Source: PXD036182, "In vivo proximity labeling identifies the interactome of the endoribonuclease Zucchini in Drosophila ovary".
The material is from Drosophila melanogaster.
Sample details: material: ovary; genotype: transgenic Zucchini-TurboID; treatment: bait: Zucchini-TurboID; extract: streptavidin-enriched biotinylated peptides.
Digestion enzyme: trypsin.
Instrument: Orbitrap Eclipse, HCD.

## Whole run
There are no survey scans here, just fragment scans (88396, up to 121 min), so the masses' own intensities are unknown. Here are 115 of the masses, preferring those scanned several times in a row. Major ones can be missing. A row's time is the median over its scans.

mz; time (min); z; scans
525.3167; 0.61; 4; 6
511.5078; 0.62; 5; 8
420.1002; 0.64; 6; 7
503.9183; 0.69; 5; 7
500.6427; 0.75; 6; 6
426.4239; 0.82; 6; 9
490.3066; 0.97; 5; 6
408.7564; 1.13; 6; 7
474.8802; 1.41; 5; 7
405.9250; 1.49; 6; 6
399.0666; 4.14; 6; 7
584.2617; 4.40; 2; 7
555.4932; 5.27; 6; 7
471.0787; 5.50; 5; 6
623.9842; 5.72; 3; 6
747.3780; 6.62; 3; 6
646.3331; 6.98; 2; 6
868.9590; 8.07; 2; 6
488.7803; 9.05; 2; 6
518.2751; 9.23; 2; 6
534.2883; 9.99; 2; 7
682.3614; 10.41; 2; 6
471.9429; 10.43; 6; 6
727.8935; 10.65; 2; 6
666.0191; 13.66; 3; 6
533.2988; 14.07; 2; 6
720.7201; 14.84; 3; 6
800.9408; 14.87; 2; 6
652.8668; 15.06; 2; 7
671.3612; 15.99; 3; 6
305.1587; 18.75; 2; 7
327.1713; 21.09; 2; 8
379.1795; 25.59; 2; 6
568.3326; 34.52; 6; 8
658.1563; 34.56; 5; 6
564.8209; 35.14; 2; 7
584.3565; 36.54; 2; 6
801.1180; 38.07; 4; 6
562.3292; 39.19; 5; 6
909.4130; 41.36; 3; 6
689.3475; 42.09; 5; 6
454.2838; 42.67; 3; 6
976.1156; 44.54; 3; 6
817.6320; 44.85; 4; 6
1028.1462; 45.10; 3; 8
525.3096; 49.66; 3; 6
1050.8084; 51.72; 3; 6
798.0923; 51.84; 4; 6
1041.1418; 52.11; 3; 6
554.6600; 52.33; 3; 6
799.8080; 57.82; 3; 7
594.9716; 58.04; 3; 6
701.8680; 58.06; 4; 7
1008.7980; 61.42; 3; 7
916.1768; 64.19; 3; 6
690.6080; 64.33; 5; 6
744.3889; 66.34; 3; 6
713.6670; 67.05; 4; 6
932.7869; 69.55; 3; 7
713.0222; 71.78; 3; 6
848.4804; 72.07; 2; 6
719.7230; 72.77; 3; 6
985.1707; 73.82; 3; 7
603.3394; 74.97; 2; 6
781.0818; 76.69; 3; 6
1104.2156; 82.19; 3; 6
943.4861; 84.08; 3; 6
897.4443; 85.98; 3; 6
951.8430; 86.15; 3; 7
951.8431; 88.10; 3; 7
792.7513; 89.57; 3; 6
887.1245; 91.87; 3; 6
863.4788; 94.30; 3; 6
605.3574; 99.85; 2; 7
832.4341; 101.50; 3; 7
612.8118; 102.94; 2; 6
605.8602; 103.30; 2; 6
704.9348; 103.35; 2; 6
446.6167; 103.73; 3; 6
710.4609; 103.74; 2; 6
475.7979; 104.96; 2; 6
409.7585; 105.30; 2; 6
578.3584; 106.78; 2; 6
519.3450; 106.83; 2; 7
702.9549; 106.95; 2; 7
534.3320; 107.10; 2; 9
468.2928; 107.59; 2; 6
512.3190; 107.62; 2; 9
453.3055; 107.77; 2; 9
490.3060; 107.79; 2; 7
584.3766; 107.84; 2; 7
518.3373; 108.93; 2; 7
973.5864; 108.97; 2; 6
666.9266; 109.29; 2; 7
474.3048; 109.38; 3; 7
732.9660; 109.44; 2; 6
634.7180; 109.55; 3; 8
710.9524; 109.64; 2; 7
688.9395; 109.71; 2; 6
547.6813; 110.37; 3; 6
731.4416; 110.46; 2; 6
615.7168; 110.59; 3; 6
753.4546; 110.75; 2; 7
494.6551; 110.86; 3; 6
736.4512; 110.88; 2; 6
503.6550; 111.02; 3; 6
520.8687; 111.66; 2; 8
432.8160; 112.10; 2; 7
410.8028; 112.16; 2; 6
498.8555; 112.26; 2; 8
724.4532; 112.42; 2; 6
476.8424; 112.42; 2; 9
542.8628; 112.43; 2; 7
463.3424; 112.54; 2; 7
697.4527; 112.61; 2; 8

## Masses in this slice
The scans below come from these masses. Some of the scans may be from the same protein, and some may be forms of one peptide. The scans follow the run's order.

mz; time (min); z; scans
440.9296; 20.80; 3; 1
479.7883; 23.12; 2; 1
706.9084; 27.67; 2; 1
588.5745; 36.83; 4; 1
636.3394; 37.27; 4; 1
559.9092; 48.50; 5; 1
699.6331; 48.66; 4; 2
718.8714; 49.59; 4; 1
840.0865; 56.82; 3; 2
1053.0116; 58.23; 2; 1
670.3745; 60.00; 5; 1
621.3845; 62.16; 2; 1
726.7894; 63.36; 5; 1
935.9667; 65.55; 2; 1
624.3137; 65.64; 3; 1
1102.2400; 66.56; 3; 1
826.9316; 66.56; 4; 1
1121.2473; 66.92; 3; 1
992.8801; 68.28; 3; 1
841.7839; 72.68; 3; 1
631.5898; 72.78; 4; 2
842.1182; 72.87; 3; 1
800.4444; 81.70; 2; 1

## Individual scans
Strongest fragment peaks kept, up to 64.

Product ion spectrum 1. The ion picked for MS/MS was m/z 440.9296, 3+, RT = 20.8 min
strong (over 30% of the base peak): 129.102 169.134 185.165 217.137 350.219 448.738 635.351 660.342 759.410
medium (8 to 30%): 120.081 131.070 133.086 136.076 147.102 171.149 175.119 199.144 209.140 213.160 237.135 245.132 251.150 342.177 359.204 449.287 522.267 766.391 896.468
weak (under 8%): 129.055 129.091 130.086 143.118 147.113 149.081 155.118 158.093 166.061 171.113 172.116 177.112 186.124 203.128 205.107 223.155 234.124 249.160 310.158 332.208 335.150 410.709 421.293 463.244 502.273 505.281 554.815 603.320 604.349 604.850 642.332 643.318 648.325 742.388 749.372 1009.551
Top hit: IVVLHVGTNNVR (0.99)
Labelled peaks: y1+ +R at 175.12, y4+ +NNV at 502.27, y5+ +T at 603.32, y6+ +G at 660.34, y7+ +V at 759.41, y8+ +H at 896.47, y8++ at 448.74, y9+ +L at 1009.55, y9++ at 505.28, y10++ +V at 554.82, y11++ +V at 604.35, b2+ +IV at 213.16, y1-NH3+ at 158.09, y6-H2O+ at 642.33, y6-NH3+ at 643.32, y7-NH3+ at 742.39, a2+ at 185.17, VLH internal at 350.22, VVLH internal at 449.29, y11++ isotope at 604.85
Looks chimeric with: IMLYPSR, 2+, precursor 440.24. Ions: b2+ at 245.13, y3+ at 359.20, y4+ at 522.27, y5+ at 635.35, y6+ at 766.39

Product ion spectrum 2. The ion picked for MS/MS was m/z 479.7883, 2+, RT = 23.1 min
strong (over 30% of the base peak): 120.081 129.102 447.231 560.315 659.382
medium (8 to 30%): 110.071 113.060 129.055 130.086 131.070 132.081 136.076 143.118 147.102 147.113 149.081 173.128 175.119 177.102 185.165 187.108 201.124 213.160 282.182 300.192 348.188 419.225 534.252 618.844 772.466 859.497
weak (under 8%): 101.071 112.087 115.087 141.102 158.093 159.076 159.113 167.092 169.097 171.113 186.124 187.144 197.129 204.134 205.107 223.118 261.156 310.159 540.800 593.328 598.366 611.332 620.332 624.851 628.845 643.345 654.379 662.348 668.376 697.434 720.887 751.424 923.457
Top hit: VSLVLGAGSR (0.99)
Labelled peaks: y1+ +R at 175.12, y5+ at 447.23, y6+ +L at 560.32, y7+ +V at 659.38, y8+ +L at 772.47, y9+ +S at 859.50, b2+ +VS at 187.11, b3+ +L at 300.19, y1-NH3+ at 158.09, b2-H2O+ at 169.10, b3-H2O+ at 282.18, a2+ at 159.11, imm(R-NH3) at 112.09

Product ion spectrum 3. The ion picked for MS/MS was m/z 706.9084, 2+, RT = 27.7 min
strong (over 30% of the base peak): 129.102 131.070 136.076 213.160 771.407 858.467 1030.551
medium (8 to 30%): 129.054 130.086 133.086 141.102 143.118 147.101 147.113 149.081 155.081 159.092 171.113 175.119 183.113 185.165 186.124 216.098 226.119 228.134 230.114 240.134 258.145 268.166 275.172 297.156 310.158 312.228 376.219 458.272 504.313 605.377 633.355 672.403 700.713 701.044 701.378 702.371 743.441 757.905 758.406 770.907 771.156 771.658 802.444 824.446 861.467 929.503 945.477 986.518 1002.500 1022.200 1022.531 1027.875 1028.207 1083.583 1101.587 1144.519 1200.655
Top hit: LVVATADATLPVSR (0.99)
Labelled peaks: y1+ +R at 175.12, y4+ +PVS at 458.27, y6+ +TL at 672.40, y7+ +A at 743.44, y8+ +D at 858.47, y9+ +A at 929.50, y10+ +T at 1030.55, y11+ +A at 1101.59, y12+ +V at 1200.66, b2+ +LV at 213.16, b3+ +V at 312.23, y11-H2O+ at 1083.58, b9-H2O+ at 824.45, a2+ at 185.17

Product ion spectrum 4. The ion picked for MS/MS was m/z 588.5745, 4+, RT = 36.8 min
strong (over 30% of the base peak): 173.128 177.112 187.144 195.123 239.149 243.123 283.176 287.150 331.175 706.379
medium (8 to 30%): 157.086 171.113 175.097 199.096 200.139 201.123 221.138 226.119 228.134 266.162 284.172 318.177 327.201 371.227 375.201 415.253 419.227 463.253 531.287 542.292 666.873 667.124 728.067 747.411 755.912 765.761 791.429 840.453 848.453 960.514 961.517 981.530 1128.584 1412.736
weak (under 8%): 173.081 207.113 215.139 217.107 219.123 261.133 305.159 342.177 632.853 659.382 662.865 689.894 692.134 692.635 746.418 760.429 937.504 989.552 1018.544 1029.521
Top hit: TVVNQLNAVSTEERAIELVHK at M+1 (0.90)
Labelled peaks: y2+ +HK at 284.17, y11++ at 662.87, y12++ +S at 706.38, y13++ +V at 755.91, y14++ +A at 791.43, y15++ +N at 848.45, b2+ +TV at 201.12, b5+ +VNQ at 542.29, b8+ +LNA at 840.45, y2-H2O+ at 266.16, y13-NH3++ at 747.41, y17-NH3++ at 960.51, a2+ at 173.13

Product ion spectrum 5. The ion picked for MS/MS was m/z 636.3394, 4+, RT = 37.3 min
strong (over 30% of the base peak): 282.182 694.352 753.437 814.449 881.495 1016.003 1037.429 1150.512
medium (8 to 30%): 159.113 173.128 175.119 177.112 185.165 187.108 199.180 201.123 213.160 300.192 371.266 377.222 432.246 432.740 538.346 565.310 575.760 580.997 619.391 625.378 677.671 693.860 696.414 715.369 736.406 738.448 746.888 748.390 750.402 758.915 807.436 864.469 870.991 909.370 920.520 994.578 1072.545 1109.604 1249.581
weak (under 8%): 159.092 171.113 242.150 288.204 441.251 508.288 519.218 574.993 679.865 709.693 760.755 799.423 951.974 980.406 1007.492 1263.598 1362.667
Compared with scan 2, this peptide measures about 1583.77 Da heavier. The peaks in common include scan 2's b2+, b3+ and y1+.
Top hit: VSLVLGAGSRNESYDIQGASHLLR (0.99)
Labelled peaks: y1+ +R at 175.12, y2+ +L at 288.20, y4+ +HL at 538.35, y5+ +S at 625.38, y6+ +A at 696.41, y7+ +G at 753.44, y7++ at 377.22, y8+ +Q at 881.50, y8++ at 441.25, y9+ +I at 994.58, y10+ +D at 1109.60, y17++ at 951.97, y19++ +GA at 1016.00, y19+++ at 677.67, y20++ +L at 1072.55, y20+++ at 715.37, y21+++ +V at 748.39, b2+ +VS at 187.11, b3+ +L at 300.19, y7-NH3+ at 736.41, y8-NH3+ at 864.47, y8-H2O++ at 432.25, y8-NH3++ at 432.74, y19-NH3++ at 1007.49, b3-H2O+ at 282.18, a2+ at 159.11, LG internal at 171.11, SL-CO internal at 173.13, LV-CO internal at 185.17, SL internal at 201.12, LV internal at 213.16, IQ internal at 242.15

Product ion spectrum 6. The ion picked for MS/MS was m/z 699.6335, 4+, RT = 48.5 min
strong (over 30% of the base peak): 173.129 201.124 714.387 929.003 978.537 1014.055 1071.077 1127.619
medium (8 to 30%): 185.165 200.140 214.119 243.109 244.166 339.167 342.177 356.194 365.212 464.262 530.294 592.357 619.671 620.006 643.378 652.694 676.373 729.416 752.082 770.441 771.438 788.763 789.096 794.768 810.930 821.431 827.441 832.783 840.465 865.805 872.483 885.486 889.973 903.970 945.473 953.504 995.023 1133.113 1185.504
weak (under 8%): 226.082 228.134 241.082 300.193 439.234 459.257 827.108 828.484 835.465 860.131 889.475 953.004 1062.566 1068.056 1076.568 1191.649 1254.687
Top hit: TVVNQLNAVSTEERAIELVHKAAFR (0.99)
Labelled peaks: y4+ at 464.26, y5+ +K at 592.36, y6+ +H at 729.42, y6++ at 365.21, y7+ +V at 828.48, y13++ at 770.44, y15++ +TE at 885.49, y16++ +S at 929.00, y16+++ at 619.67, y17++ +V at 978.54, y17+++ at 652.69, y18++ +A at 1014.06, y18+++ at 676.37, y19++ +N at 1071.08, y19+++ at 714.39, y20+++ +L at 752.08, y21++ +Q at 1191.65, y21+++ at 794.77, y22+++ +N at 832.78, y23+++ +V at 865.81, b2+ +TV at 201.12, b3+ +V at 300.19, b8+ at 840.47, y19-NH3++ at 1062.57, a2+ at 173.13, KA internal at 200.14, VN internal at 214.12, LN internal at 228.13, NQ internal at 243.11, VNQ internal at 342.18, NQL internal at 356.19, y16+++ isotope at 620.01

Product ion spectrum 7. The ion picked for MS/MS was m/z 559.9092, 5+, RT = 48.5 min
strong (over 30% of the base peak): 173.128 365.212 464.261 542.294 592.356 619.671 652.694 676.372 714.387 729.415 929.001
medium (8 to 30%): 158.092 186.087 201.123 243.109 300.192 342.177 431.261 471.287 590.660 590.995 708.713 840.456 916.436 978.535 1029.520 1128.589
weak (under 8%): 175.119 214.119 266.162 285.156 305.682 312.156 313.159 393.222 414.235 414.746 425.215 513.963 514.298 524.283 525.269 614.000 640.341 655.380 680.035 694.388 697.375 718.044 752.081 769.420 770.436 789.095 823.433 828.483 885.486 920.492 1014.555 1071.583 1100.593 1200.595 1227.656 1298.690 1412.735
Same neutral mass as scan 6, in a different charge state and at about the same time. Shared peaks include scan 6's y15++, y16++, y16+++, y17++, y17+++, y18+++, y19+++ and y20+++.
Top hit: TVVNQLNAVSTEERAIELVHKAAFR (0.99)
Labelled peaks: y1+ +R at 175.12, y3+ +AF at 393.22, y4+ +A at 464.26, y5+ +K at 592.36, y6+ +H at 729.42, y6++ at 365.21, y7+ +V at 828.48, y7++ at 414.75, y8++ +L at 471.29, y13++ at 770.44, y13+++ at 513.96, y15++ +TE at 885.49, y15+++ at 590.66, y16++ +S at 929.00, y16+++ at 619.67, y17++ +V at 978.54, y17+++ at 652.69, y18+++ +A at 676.37, y19+++ +N at 714.39, y20+++ +L at 752.08, b2+ +TV at 201.12, b3+ +V at 300.19, b4+ +N at 414.24, b5+ +Q at 542.29, b6+ +L at 655.38, b7+ +N at 769.42, b8+ +A at 840.46, y1-NH3+ at 158.09, y16-NH3++ at 920.49, b5-H2O+ at 524.28, b5-NH3+ at 525.27, b8-NH3+ at 823.43, a2+ at 173.13, a5+ at 514.30, NA internal at 186.09, VN internal at 214.12, NQ internal at 243.11, HK internal at 266.16, NAV internal at 285.16, VNQ internal at 342.18, y15+++ isotope at 591.00

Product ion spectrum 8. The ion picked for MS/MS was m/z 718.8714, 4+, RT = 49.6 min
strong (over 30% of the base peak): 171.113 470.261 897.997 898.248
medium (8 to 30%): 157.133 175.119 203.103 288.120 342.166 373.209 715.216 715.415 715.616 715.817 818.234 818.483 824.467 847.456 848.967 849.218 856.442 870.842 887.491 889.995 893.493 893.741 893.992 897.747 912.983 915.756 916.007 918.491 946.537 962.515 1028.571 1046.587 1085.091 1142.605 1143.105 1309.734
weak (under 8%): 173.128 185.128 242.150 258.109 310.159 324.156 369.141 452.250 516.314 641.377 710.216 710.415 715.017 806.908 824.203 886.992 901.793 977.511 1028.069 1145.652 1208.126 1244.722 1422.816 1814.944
Top hit: VAADTMDNYLMFQKVVKATYIPPEK (0.99)
Labelled peaks: y3+ +PEK at 373.21, y4+ +P at 470.26, y7+ +TYI at 847.46, y8+ +A at 918.49, y9+ +K at 1046.59, y10+ +V at 1145.65, y11+ +V at 1244.72, y15++ at 890.00, y16++ +L at 946.54, y17++ +Y at 1028.07, y18++ +N at 1085.09, y19++ +D at 1142.61, y20++ +M at 1208.13, b2+ +VA at 171.11, b3+ +A at 242.15, y4-H2O+ at 452.25, y9-H2O+ at 1028.57, AAD internal at 258.11, ADT internal at 288.12, PPE internal at 324.16, y19++ isotope at 1143.11

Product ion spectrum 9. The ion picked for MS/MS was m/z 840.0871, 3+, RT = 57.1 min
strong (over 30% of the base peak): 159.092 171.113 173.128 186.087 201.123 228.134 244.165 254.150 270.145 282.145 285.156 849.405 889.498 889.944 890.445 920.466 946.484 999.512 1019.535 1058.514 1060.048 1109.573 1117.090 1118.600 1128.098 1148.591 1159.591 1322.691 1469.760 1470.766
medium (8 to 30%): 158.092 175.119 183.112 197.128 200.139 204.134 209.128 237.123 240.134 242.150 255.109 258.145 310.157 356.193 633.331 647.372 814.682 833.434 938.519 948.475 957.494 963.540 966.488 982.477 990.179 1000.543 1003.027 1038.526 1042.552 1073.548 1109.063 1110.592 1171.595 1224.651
Top hit: AVNASYSDAGLFGFVVSADSKDIGK (0.99)
Labelled peaks: y2+ +GK at 204.13, y6+ at 647.37, y8+ +AD at 833.43, y9+ +S at 920.47, y10+ +V at 1019.54, y11+ +V at 1118.60, y13+ +GF at 1322.69, y14+ +F at 1469.76, b2+ +AV at 171.11, b3+ +N at 285.16, b4+ +A at 356.19, y19-NH3++ at 948.48, VSA-H2O internal at 240.13, AGL internal at 242.15, VSA internal at 258.15, y14+ isotope at 1470.77

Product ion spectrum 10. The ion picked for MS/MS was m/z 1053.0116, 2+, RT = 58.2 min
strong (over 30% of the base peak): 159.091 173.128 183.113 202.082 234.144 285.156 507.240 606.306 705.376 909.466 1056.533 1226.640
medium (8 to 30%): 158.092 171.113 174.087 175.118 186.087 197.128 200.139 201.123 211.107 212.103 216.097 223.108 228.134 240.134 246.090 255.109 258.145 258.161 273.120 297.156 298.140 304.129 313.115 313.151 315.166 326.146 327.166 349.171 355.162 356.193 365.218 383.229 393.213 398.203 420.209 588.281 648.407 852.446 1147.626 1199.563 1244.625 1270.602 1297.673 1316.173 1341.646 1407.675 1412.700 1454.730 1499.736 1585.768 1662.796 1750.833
Relative to scan 9, this peptide measures about 413.23 Da lighter. Shared peaks include that scan's b2+, b3+ and b4+. Moved by the same mass: scan 9's y6+ to 234.14 (y2+ here), y8+ to 420.21 (y4+ here), y9+ to 507.24 (y5+ here), y10+ to 606.31 (y6+ here), y11+ to 705.38 (y7+ here).
Top hit: AVNASYSDAGLFGFVVSADSK (0.99)
Labelled peaks: y2+ +SK at 234.14, y3+ +D at 349.17, y4+ +A at 420.21, y5+ +S at 507.24, y6+ +V at 606.31, y7+ +V at 705.38, y8+ +F at 852.45, y9+ +G at 909.47, y10+ +F at 1056.53, y12+ +GL at 1226.64, y13+ +A at 1297.67, y14+ +D at 1412.70, y16+ +YS at 1662.80, b2+ +AV at 171.11, b3+ +N at 285.16, b4+ +A at 356.19, b6-H2O+ at 588.28, NA-CO internal at 158.09, NA internal at 186.09, VSA-H2O internal at 240.13, NAS-H2O internal at 255.11, VSA internal at 258.15, NAS internal at 273.12

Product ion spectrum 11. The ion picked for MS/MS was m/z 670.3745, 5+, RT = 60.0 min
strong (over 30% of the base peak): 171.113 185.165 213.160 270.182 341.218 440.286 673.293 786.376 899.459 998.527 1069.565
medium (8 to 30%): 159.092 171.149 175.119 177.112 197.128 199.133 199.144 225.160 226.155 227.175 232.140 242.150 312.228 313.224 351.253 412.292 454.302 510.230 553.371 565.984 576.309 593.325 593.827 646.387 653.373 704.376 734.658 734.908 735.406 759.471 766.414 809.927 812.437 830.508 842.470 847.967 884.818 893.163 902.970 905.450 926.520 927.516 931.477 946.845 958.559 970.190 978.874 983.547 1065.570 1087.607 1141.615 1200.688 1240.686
Top hit: AVVAVAGQGAAASNHKEALAFAILEQALGAKAATK (0.90)
Labelled peaks: y6+++ at 197.13, y7+ +G at 646.39, y8+ +L at 759.47, y9+ +A at 830.51, y10+ +Q at 958.56, y11+ +E at 1087.61, y12+ +L at 1200.69, y27+++ at 884.82, y30+++ +AGQ at 970.19, b2+ +AV at 171.11, b3+ +V at 270.18, b4+ +A at 341.22, b5+ +V at 440.29, b9-H2O+ at 735.41, b23-H2O++ at 1065.57, a4+ at 313.22, a5+ at 412.29, AVA internal at 242.15
Looks chimeric with: GLVAVLLYYDGR, 2+, precursor 669.87. Ions: y1+ at 175.12, y2+ at 232.14, y4+ at 510.23, b6+ at 553.37, y5+ at 673.29, y6+ at 786.38, y7+ at 899.46, y8+ at 998.53, y9+ at 1069.57

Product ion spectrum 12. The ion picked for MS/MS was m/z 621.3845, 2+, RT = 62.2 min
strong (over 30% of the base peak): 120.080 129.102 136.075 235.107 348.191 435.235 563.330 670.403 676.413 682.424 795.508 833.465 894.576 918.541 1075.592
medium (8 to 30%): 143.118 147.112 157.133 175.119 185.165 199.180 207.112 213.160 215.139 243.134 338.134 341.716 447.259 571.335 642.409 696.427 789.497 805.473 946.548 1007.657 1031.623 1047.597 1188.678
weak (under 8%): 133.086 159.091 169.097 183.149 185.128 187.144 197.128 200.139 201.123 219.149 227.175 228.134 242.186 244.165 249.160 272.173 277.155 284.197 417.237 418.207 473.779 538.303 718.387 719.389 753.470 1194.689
Top hit: AYIVLPSLLPR (0.99)
Labelled peaks: y1+ +R at 175.12, y2+ +P at 272.17, y6+ at 682.42, y6++ at 341.72, y7+ +L at 795.51, y8+ +V at 894.58, y9+ +I at 1007.66, b2+ +AY at 235.11, b3+ +I at 348.19, b4+ +V at 447.26, a2+ at 207.11, imm(Y) at 136.08

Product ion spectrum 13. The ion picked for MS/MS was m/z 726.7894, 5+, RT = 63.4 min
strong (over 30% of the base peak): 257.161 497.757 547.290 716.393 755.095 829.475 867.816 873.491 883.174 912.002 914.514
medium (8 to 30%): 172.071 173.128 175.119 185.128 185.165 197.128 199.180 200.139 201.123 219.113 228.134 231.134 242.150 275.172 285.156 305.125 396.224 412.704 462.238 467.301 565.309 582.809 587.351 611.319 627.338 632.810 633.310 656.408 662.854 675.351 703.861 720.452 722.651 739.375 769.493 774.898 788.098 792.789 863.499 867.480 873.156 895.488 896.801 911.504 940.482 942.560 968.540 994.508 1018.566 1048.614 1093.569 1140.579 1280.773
Top hit: DTSGHRAVVAVAGQGAAASNHKEALAFAILEQALGAK (0.90)
Labelled peaks: y3+ +GAK at 275.17, y6+ +QAL at 587.35, y7+ +E at 716.39, y8+ +L at 829.48, y9+ +I at 942.56, b8++ at 412.70, b9++ +V at 462.24, b10+ +A at 994.51, b10++ at 497.76, b11+ +V at 1093.57, b11++ at 547.29, b12++ +A at 582.81, b13++ +G at 611.32, b14++ +Q at 675.35, b15++ +G at 703.86, b16++ +A at 739.38, b17++ +A at 774.90, b28+++ at 896.80, y2-H2O+ at 200.14, y2-NH3+ at 201.12, y3-H2O+ at 257.16, VAG internal at 228.13, AVA internal at 242.15

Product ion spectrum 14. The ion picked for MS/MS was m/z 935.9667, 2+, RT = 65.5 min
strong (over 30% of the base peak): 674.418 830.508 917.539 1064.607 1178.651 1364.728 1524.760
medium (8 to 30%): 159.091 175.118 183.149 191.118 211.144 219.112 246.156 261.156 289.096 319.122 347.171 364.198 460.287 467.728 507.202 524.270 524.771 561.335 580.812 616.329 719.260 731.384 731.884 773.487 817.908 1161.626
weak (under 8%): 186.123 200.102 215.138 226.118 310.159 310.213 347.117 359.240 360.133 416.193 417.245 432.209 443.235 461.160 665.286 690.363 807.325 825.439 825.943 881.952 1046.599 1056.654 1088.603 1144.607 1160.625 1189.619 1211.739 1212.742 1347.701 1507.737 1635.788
Top hit: FAQC[Carbamidomethyl]WNFSGVLTTIAR (0.99)
Labelled peaks: y1+ +R at 175.12, y2+ +A at 246.16, y3+ +I at 359.24, y4+ +T at 460.29, y5+ +T at 561.34, y6+ +L at 674.42, y7+ +V at 773.49, y8+ +G at 830.51, y9+ +S at 917.54, y10+ +F at 1064.61, y11+ +N at 1178.65, y12+ +W at 1364.73, y13+ +C[Carbamidomethyl] at 1524.76, b2+ +FA at 219.11, b3+ +Q at 347.17, b4+ +C[Carbamidomethyl] at 507.20, b6+ +WN at 807.33, y10-H2O+ at 1046.60, y11-NH3+ at 1161.63, y12-NH3+ at 1347.70, y13-NH3+ at 1507.74, y14-NH3+ at 1635.79, y14-H2O++ at 817.91, a2+ at 191.12, AQ internal at 200.10, LT internal at 215.14, QC[Carbamidomethyl] internal at 289.10, C[Carbamidomethyl]W-CO internal at 319.12, C[Carbamidomethyl]W internal at 347.12, AQC[Carbamidomethyl] internal at 360.13, C[Carbamidomethyl]WN internal at 461.16, imm(W) at 159.09

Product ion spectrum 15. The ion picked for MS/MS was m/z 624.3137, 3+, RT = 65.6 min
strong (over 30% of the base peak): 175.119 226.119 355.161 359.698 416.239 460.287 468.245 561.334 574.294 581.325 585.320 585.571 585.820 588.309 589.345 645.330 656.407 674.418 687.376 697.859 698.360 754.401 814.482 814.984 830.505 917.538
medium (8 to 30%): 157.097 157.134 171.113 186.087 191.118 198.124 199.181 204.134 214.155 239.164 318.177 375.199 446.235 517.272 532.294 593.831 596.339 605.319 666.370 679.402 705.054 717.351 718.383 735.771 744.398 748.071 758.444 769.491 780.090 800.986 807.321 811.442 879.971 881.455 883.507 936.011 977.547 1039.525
The same neutral mass as scan 14, at another charge and at about the same time. The peaks in common include that scan's b6+, y1+, y4+, y5+, y6+, y8+ and y9+.
Top hit: FAQC[Carbamidomethyl]WNFSGVLTTIAR (0.90)
Labelled peaks: y1+ +R at 175.12, y4+ +TIA at 460.29, y5+ +T at 561.33, y6+ +L at 674.42, y8+ +GV at 830.51, y9+ +S at 917.54, b6+ at 807.32, y6-H2O+ at 656.41, a2+ at 191.12

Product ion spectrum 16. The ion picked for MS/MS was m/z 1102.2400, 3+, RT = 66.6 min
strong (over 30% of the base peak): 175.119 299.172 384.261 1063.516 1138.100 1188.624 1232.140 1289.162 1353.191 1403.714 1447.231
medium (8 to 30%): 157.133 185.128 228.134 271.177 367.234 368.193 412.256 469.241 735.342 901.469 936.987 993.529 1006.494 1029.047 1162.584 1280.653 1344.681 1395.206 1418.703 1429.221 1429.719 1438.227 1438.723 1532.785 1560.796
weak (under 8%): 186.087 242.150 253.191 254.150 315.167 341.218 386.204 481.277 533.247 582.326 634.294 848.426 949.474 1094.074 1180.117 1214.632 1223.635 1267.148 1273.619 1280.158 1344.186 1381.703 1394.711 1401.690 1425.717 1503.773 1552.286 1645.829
Top hit: LAGGLSTQNSTAFAIARNIQQVGGTLTTWGDR (0.99)
Labelled peaks: y1+ +R at 175.12, y4+ +WGD at 533.25, y5+ +T at 634.29, y6+ +T at 735.34, y7+ +L at 848.43, y8+ +T at 949.47, y9+ +G at 1006.49, y10+ +G at 1063.52, y11+ +V at 1162.58, y13+ +QQ at 1418.70, y15+ +NI at 1645.83, y16++ +R at 901.47, y17++ +A at 936.99, y18++ +I at 993.53, y19++ +A at 1029.05, y21++ +AF at 1138.10, y22++ +T at 1188.62, y23++ +S at 1232.14, y24++ +N at 1289.16, y25++ +Q at 1353.19, y26++ +T at 1403.71, y27++ +S at 1447.23, y30++ +GGL at 1560.80, b2+ +LA at 185.13, b3+ +G at 242.15, b4+ +G at 299.17, b5+ +L at 412.26, b16+ at 1503.77, y12-NH3+ at 1273.62, y20-NH3++ at 1094.07, y22-NH3++ at 1180.12, y23-NH3++ at 1223.64, y24-H2O++ at 1280.16, y24-NH3++ at 1280.65, y25-H2O++ at 1344.19, y25-NH3++ at 1344.68, y26-H2O++ at 1394.71, y26-NH3++ at 1395.21, y27-H2O++ at 1438.23, y27-NH3++ at 1438.72, y30-NH3++ at 1552.29, b6-H2O+ at 481.28, b7-H2O+ at 582.33, a2+ at 157.13, a4+ at 271.18, a5+ at 384.26, AGG internal at 186.09, NI internal at 228.13, GGLS internal at 315.17

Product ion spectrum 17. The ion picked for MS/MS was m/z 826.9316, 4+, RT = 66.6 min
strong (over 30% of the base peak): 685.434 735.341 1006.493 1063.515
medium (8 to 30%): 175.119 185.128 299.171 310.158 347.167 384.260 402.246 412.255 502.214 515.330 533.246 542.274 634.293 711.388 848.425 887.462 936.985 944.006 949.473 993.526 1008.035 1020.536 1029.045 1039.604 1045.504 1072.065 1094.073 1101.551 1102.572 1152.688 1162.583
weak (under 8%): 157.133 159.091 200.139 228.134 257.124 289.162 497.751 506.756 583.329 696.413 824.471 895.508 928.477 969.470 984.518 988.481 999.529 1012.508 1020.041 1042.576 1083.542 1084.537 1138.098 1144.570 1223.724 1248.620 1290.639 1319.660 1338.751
Same neutral mass as scan 16, in a different charge state and at about the same time. Shared peaks include that scan's y8+, y9+, y10+, y11+, y17++, y18++, y19++ and y21++.
Top hit: LAGGLSTQNSTAFAIARNIQQVGGTLTTWGDR (0.99)
Labelled peaks: y1+ +R at 175.12, y3+ +GD at 347.17, y4+ +W at 533.25, y5+ +T at 634.29, y6+ +T at 735.34, y7+ +L at 848.43, y8+ +T at 949.47, y9+ +G at 1006.49, y10+ +G at 1063.52, y11+ +V at 1162.58, y12+ +Q at 1290.64, y17++ at 936.99, y18++ +I at 993.53, y19++ +A at 1029.05, y20++ +F at 1102.57, y21++ +A at 1138.10, b2+ +LA at 185.13, b4+ +GG at 299.17, b5+ +L at 412.26, b12+ at 1101.55, b13+ +F at 1248.62, b14+ +A at 1319.66, b18++ at 887.46, b19++ +I at 944.01, b20++ +Q at 1008.04, b21++ +Q at 1072.07, y9-H2O+ at 988.48, y10-H2O+ at 1045.50, y11-H2O+ at 1144.57, y17-NH3++ at 928.48, y18-H2O++ at 984.52, y19-H2O++ at 1020.04, y19-NH3++ at 1020.54, y20-NH3++ at 1094.07, b11-H2O+ at 1012.51, b12-H2O+ at 1083.54, b20-NH3++ at 999.53, a2+ at 157.13, a5+ at 384.26, NI-CO internal at 200.14, NI internal at 228.13, QQ internal at 257.12, imm(W) at 159.09, b12-H2O+ isotope at 1084.54

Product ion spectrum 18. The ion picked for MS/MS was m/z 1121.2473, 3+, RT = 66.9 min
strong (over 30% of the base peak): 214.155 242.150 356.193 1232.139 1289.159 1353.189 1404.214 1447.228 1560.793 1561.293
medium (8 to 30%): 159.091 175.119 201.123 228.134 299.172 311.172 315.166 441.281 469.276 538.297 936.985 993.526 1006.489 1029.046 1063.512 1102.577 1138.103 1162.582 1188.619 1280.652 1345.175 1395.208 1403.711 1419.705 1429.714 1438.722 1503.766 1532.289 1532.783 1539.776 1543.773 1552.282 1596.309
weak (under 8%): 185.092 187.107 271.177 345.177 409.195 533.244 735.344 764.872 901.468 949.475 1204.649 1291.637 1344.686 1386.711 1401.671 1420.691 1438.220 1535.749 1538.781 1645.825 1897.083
Compared with scan 16, this peptide measures about 57.02 Da heavier. Recurring here: that scan's y19++, y21++, y22++, y23++, y24++, y25++, y26++ and y27++. Moved by the same mass: that scan's b2+ to 242.15, b3+ to 299.17, b4+ to 356.19, b5+ to 469.28, b16+ to 1560.79.
Top hit: [Carbamidomethyl]-LAGGLSTQNSTAFAIARNIQQVGGTLTTWGDR (0.90)
Labelled peaks: y1+ +R at 175.12, y4+ +WGD at 533.24, y6+ +TT at 735.34, y8+ +TL at 949.48, y9+ +G at 1006.49, y10+ +G at 1063.51, y11+ +V at 1162.58, y15+ at 1645.83, y16++ +R at 901.47, y17++ +A at 936.99, y18++ +I at 993.53, y19++ +A at 1029.05, y20++ +F at 1102.58, y21++ +A at 1138.10, y22++ +T at 1188.62, y23++ +S at 1232.14, y24++ +N at 1289.16, y25++ +Q at 1353.19, y26++ +T at 1403.71, y27++ +S at 1447.23, y28++ +L at 1503.77, y29++ +G at 1532.29, y31++ +AG at 1596.31, b2+ +[Carbamidomethyl]-LA at 242.15, b3+ +G at 299.17, b4+ +G at 356.19, b5+ +L at 469.28, b16+ at 1560.79, y13-NH3+ at 1401.67, y24-NH3++ at 1280.65, y25-NH3++ at 1344.69, y26-NH3++ at 1395.21, y27-H2O++ at 1438.22, y27-NH3++ at 1438.72, y30-NH3++ at 1552.28, b6-H2O+ at 538.30, b16-NH3+ at 1543.77, a2+ at 214.16, a3+ at 271.18, a5+ at 441.28, LS internal at 201.12, NI internal at 228.13, GGLS internal at 315.17, imm(W) at 159.09, y26++ isotope at 1404.21, y29++ isotope at 1532.78

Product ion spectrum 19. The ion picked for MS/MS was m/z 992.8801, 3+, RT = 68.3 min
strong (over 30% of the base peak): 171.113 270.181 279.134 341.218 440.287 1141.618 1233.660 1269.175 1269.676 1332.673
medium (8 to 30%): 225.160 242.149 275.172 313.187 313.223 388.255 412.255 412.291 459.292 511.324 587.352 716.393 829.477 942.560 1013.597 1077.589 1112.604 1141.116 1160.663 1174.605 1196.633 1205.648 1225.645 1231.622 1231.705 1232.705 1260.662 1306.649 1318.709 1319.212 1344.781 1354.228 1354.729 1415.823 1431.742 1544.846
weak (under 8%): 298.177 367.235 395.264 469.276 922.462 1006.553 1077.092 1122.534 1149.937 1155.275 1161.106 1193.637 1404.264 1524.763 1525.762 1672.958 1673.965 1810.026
Against scan 11, the neutral mass is about 371.22 Da lighter. The peaks in common include scan 11's b2+, b3+, b4+ and b5+. Moved by the same mass: that scan's y7+ to 275.17 (y3+ here), y8+ to 388.26 (y4+ here), y9+ to 459.29 (y5+ here), y10+ to 587.35 (y6+ here), y11+ to 716.39 (y7+ here).
Top hit: AVVAVAGQGAAASNHKEALAFAILEQALGAK (0.99)
Labelled peaks: y3+ +GAK at 275.17, y4+ +L at 388.26, y5+ +A at 459.29, y6+ +Q at 587.35, y7+ +E at 716.39, y8+ +L at 829.48, y9+ +I at 942.56, y10+ +A at 1013.60, y11+ +F at 1160.66, y12+ +A at 1231.71, y13+ +L at 1344.78, y14+ +A at 1415.82, y16+ +KE at 1672.96, y17+ +H at 1810.03, y21++ at 1077.09, y22++ +A at 1112.60, y23++ +G at 1141.12, y25++ +GQ at 1233.66, y26++ +A at 1269.18, y27++ +V at 1318.71, y28++ +A at 1354.23, b2+ +AV at 171.11, b3+ +V at 270.18, b4+ +A at 341.22, b5+ +V at 440.29, b6+ +A at 511.32, y24-NH3++ at 1196.63, y26-NH3++ at 1260.66, a4+ at 313.22, a5+ at 412.29, AVA internal at 242.15, QAL internal at 313.19, y21++ isotope at 1077.59, y23++ isotope at 1141.62, y12+ isotope at 1232.71, y26++ isotope at 1269.68, y27++ isotope at 1319.21, y28++ isotope at 1354.73, y16+ isotope at 1673.97

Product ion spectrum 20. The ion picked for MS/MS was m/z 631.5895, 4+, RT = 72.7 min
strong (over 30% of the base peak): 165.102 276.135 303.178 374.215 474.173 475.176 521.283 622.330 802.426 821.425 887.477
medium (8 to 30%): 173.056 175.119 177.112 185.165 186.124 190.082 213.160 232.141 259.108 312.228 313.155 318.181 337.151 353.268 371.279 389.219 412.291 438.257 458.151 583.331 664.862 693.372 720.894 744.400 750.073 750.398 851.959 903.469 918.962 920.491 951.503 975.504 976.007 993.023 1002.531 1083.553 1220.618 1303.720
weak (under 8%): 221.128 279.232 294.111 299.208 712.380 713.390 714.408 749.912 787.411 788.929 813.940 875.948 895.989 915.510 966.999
Top hit: FQLGKLSSESLLHYVAQTFAAGR (0.99)
Labelled peaks: y1+ +R at 175.12, y2+ +G at 232.14, y3+ +A at 303.18, y4+ +A at 374.22, y5+ +F at 521.28, y6+ +T at 622.33, y7+ +Q at 750.40, y8+ +A at 821.43, y9+ +V at 920.49, y10+ +Y at 1083.55, y11+ +H at 1220.62, y17++ at 918.96, y18++ +L at 975.50, y19+++ +K at 693.37, y20+++ +G at 712.38, y21+++ +L at 750.07, b2+ +FQ at 276.14, b3+ +L at 389.22, b12+ at 1303.72, b13++ +H at 720.89, b14++ +Y at 802.43, b15++ +V at 851.96, b16++ +A at 887.48, b17++ +Q at 951.50, y9-NH3+ at 903.47, y18-NH3++ at 967.00, b2-NH3+ at 259.11, b18-H2O++ at 993.02, GK internal at 186.12, LGK internal at 299.21, LGKL internal at 412.29, y18++ isotope at 976.01

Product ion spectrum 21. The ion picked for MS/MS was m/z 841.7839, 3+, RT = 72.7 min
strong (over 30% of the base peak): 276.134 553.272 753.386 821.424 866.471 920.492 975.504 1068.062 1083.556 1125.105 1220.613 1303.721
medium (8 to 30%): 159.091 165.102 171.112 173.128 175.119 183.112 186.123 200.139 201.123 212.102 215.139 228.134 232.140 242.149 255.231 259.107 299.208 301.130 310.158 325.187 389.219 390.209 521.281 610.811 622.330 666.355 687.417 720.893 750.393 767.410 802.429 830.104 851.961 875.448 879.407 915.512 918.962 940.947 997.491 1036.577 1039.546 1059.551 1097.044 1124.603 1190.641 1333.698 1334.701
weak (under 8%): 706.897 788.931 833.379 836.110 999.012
Same neutral mass as scan 20, at another charge and at about the same time. The peaks in common include scan 20's y6+, y7+, y8+, y9+, y10+, y11+, y17++ and y18++.
Top hit: FQLGKLSSESLLHYVAQTFAAGR (0.99)
Labelled peaks: y1+ +R at 175.12, y2+ +G at 232.14, y5+ +FAA at 521.28, y6+ +T at 622.33, y7+ +Q at 750.39, y8+ +A at 821.42, y9+ +V at 920.49, y10+ +Y at 1083.56, y11+ +H at 1220.61, y11++ at 610.81, y12+ +L at 1333.70, y14++ +SL at 767.41, y16++ +SE at 875.45, y17++ +S at 918.96, y18++ +L at 975.50, y19++ +K at 1039.55, y20++ +G at 1068.06, y21++ +L at 1124.60, b2+ +FQ at 276.13, b3+ +L at 389.22, b6+ +GKL at 687.42, b11+ at 1190.64, b12+ +L at 1303.72, b13++ +H at 720.89, b14++ +Y at 802.43, b15++ +V at 851.96, b2-NH3+ at 259.11, b10-H2O+ at 1059.55, precursor-NH3+++ at 836.11, LG internal at 171.11, LS-CO internal at 173.13, LS-H2O internal at 183.11, GK internal at 186.12, LS internal at 201.12, QL internal at 242.15, LGK internal at 299.21, HY internal at 301.13, y21++ isotope at 1125.11, y12+ isotope at 1334.70

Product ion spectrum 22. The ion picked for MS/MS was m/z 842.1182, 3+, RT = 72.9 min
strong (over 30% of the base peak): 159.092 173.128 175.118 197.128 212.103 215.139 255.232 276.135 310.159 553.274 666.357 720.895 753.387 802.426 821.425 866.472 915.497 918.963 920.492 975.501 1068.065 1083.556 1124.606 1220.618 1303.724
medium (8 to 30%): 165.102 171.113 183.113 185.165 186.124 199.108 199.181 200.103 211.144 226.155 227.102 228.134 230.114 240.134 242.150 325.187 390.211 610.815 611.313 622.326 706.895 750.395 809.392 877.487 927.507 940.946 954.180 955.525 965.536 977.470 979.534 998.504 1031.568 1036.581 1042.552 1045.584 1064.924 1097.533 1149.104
Top hit: FQLGKLSSESLLHYVAQTFAAGR at M+1 (0.99)
Labelled peaks: y1+ +R at 175.12, y6+ at 622.33, y7+ +Q at 750.40, y8+ +A at 821.43, y9+ +V at 920.49, y10+ +Y at 1083.56, y11+ +H at 1220.62, y11++ at 610.82, y17++ at 918.96, y18++ +L at 975.50, y20++ +GK at 1068.07, y21++ +L at 1124.61, b2+ +FQ at 276.14, b12+ at 1303.72, b13++ +H at 720.90, b14++ +Y at 802.43, AAG internal at 200.10, y11++ isotope at 611.31

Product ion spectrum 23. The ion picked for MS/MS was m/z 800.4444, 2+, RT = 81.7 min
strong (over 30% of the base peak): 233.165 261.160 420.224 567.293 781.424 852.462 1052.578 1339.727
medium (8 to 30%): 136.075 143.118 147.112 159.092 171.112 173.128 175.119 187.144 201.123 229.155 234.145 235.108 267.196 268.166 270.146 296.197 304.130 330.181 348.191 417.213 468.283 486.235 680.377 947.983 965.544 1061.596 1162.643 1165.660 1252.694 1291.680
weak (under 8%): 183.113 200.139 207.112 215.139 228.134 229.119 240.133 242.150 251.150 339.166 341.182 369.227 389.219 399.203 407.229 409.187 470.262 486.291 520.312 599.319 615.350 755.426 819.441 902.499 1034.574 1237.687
Top hit: IFSSLSLATLFWSK (0.99)
Labelled peaks: y1+ +K at 147.11, y2+ +S at 234.15, y3+ +W at 420.22, y4+ +F at 567.29, y5+ +L at 680.38, y6+ +T at 781.42, y7+ +A at 852.46, y8+ +L at 965.54, y9+ +S at 1052.58, y10+ +L at 1165.66, y11+ +S at 1252.69, y12+ +S at 1339.73, b2+ +IF at 261.16, b3+ +S at 348.19, y9-H2O+ at 1034.57, b3-H2O+ at 330.18, b4-H2O+ at 417.21, b9-H2O+ at 902.50, b11-H2O+ at 1162.64, a2+ at 233.17, SL-CO internal at 173.13, SL-H2O internal at 183.11, TL-CO internal at 187.14, SL internal at 201.12, FS-CO internal at 207.11, TL internal at 215.14, FS internal at 235.11, imm(W) at 159.09

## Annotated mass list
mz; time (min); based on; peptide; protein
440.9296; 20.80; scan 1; IVVLHVGTNNVR; Paf-AHalpha
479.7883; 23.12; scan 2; VSLVLGAGSR; UQCR-C2
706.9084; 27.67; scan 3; LVVATADATLPVSR; UQCR-C2
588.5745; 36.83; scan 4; TVVNQLNAVSTEERAIELVHK at M+1; UQCR-C2
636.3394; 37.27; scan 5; VSLVLGAGSRNESYDIQGASHLLR; UQCR-C2
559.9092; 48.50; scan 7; TVVNQLNAVSTEERAIELVHKAAFR; UQCR-C2
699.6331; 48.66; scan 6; TVVNQLNAVSTEERAIELVHKAAFR; UQCR-C2
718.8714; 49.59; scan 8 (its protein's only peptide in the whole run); VAADTMDNYLMFQKVVKATYIPPEK; FI03269p (B7FNI7) (rests on one peptide)
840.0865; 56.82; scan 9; AVNASYSDAGLFGFVVSADSKDIGK; UQCR-C2
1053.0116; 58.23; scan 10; AVNASYSDAGLFGFVVSADSK; UQCR-C2
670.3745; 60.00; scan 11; AVVAVAGQGAAASNHKEALAFAILEQALGAKAATK; UQCR-C2
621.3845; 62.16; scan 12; AYIVLPSLLPR; Paf-AHalpha
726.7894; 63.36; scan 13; DTSGHRAVVAVAGQGAAASNHKEALAFAILEQALGAK; UQCR-C2
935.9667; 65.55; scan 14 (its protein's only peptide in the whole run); FAQC[Carbamidomethyl]WNFSGVLTTIAR; protein-glutamine gamma-glutamyltransferase (Q9VLU2) (rests on one peptide)
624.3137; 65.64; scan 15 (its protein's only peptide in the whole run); FAQC[Carbamidomethyl]WNFSGVLTTIAR; protein-glutamine gamma-glutamyltransferase (Q9VLU2) (rests on one peptide)
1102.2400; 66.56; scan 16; LAGGLSTQNSTAFAIARNIQQVGGTLTTWGDR; UQCR-C2
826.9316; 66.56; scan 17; LAGGLSTQNSTAFAIARNIQQVGGTLTTWGDR; UQCR-C2
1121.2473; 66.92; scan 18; [Carbamidomethyl]-LAGGLSTQNSTAFAIARNIQQVGGTLTTWGDR; UQCR-C2
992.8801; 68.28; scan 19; AVVAVAGQGAAASNHKEALAFAILEQALGAK; UQCR-C2
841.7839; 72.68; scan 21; FQLGKLSSESLLHYVAQTFAAGR; UQCR-C2
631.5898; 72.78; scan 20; FQLGKLSSESLLHYVAQTFAAGR; UQCR-C2
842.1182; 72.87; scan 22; FQLGKLSSESLLHYVAQTFAAGR at M+1; UQCR-C2
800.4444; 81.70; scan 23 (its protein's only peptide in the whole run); IFSSLSLATLFWSK; Dnaaf5 (rests on one peptide)

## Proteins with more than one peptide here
- Scans 1 and 12: 2 peptides of Platelet-activating factor acetylhydrolase IB subunit beta homolog (Paf-AHalpha, Q9VXP4). These scans cover residues 92-103 and 127-137 of its 225 residues.
- Scans 2, 3, 4, 5, 6, 7, 9, 10, 11, 13, 16, 17, 18, 19, 20, 21 and 22: 12 peptides of AT02348p (UQCR-C2, Q9VV75). These scans cover residues 41-110, 150-174, 186-208, 250-290 and 314-338 of its 440 residues.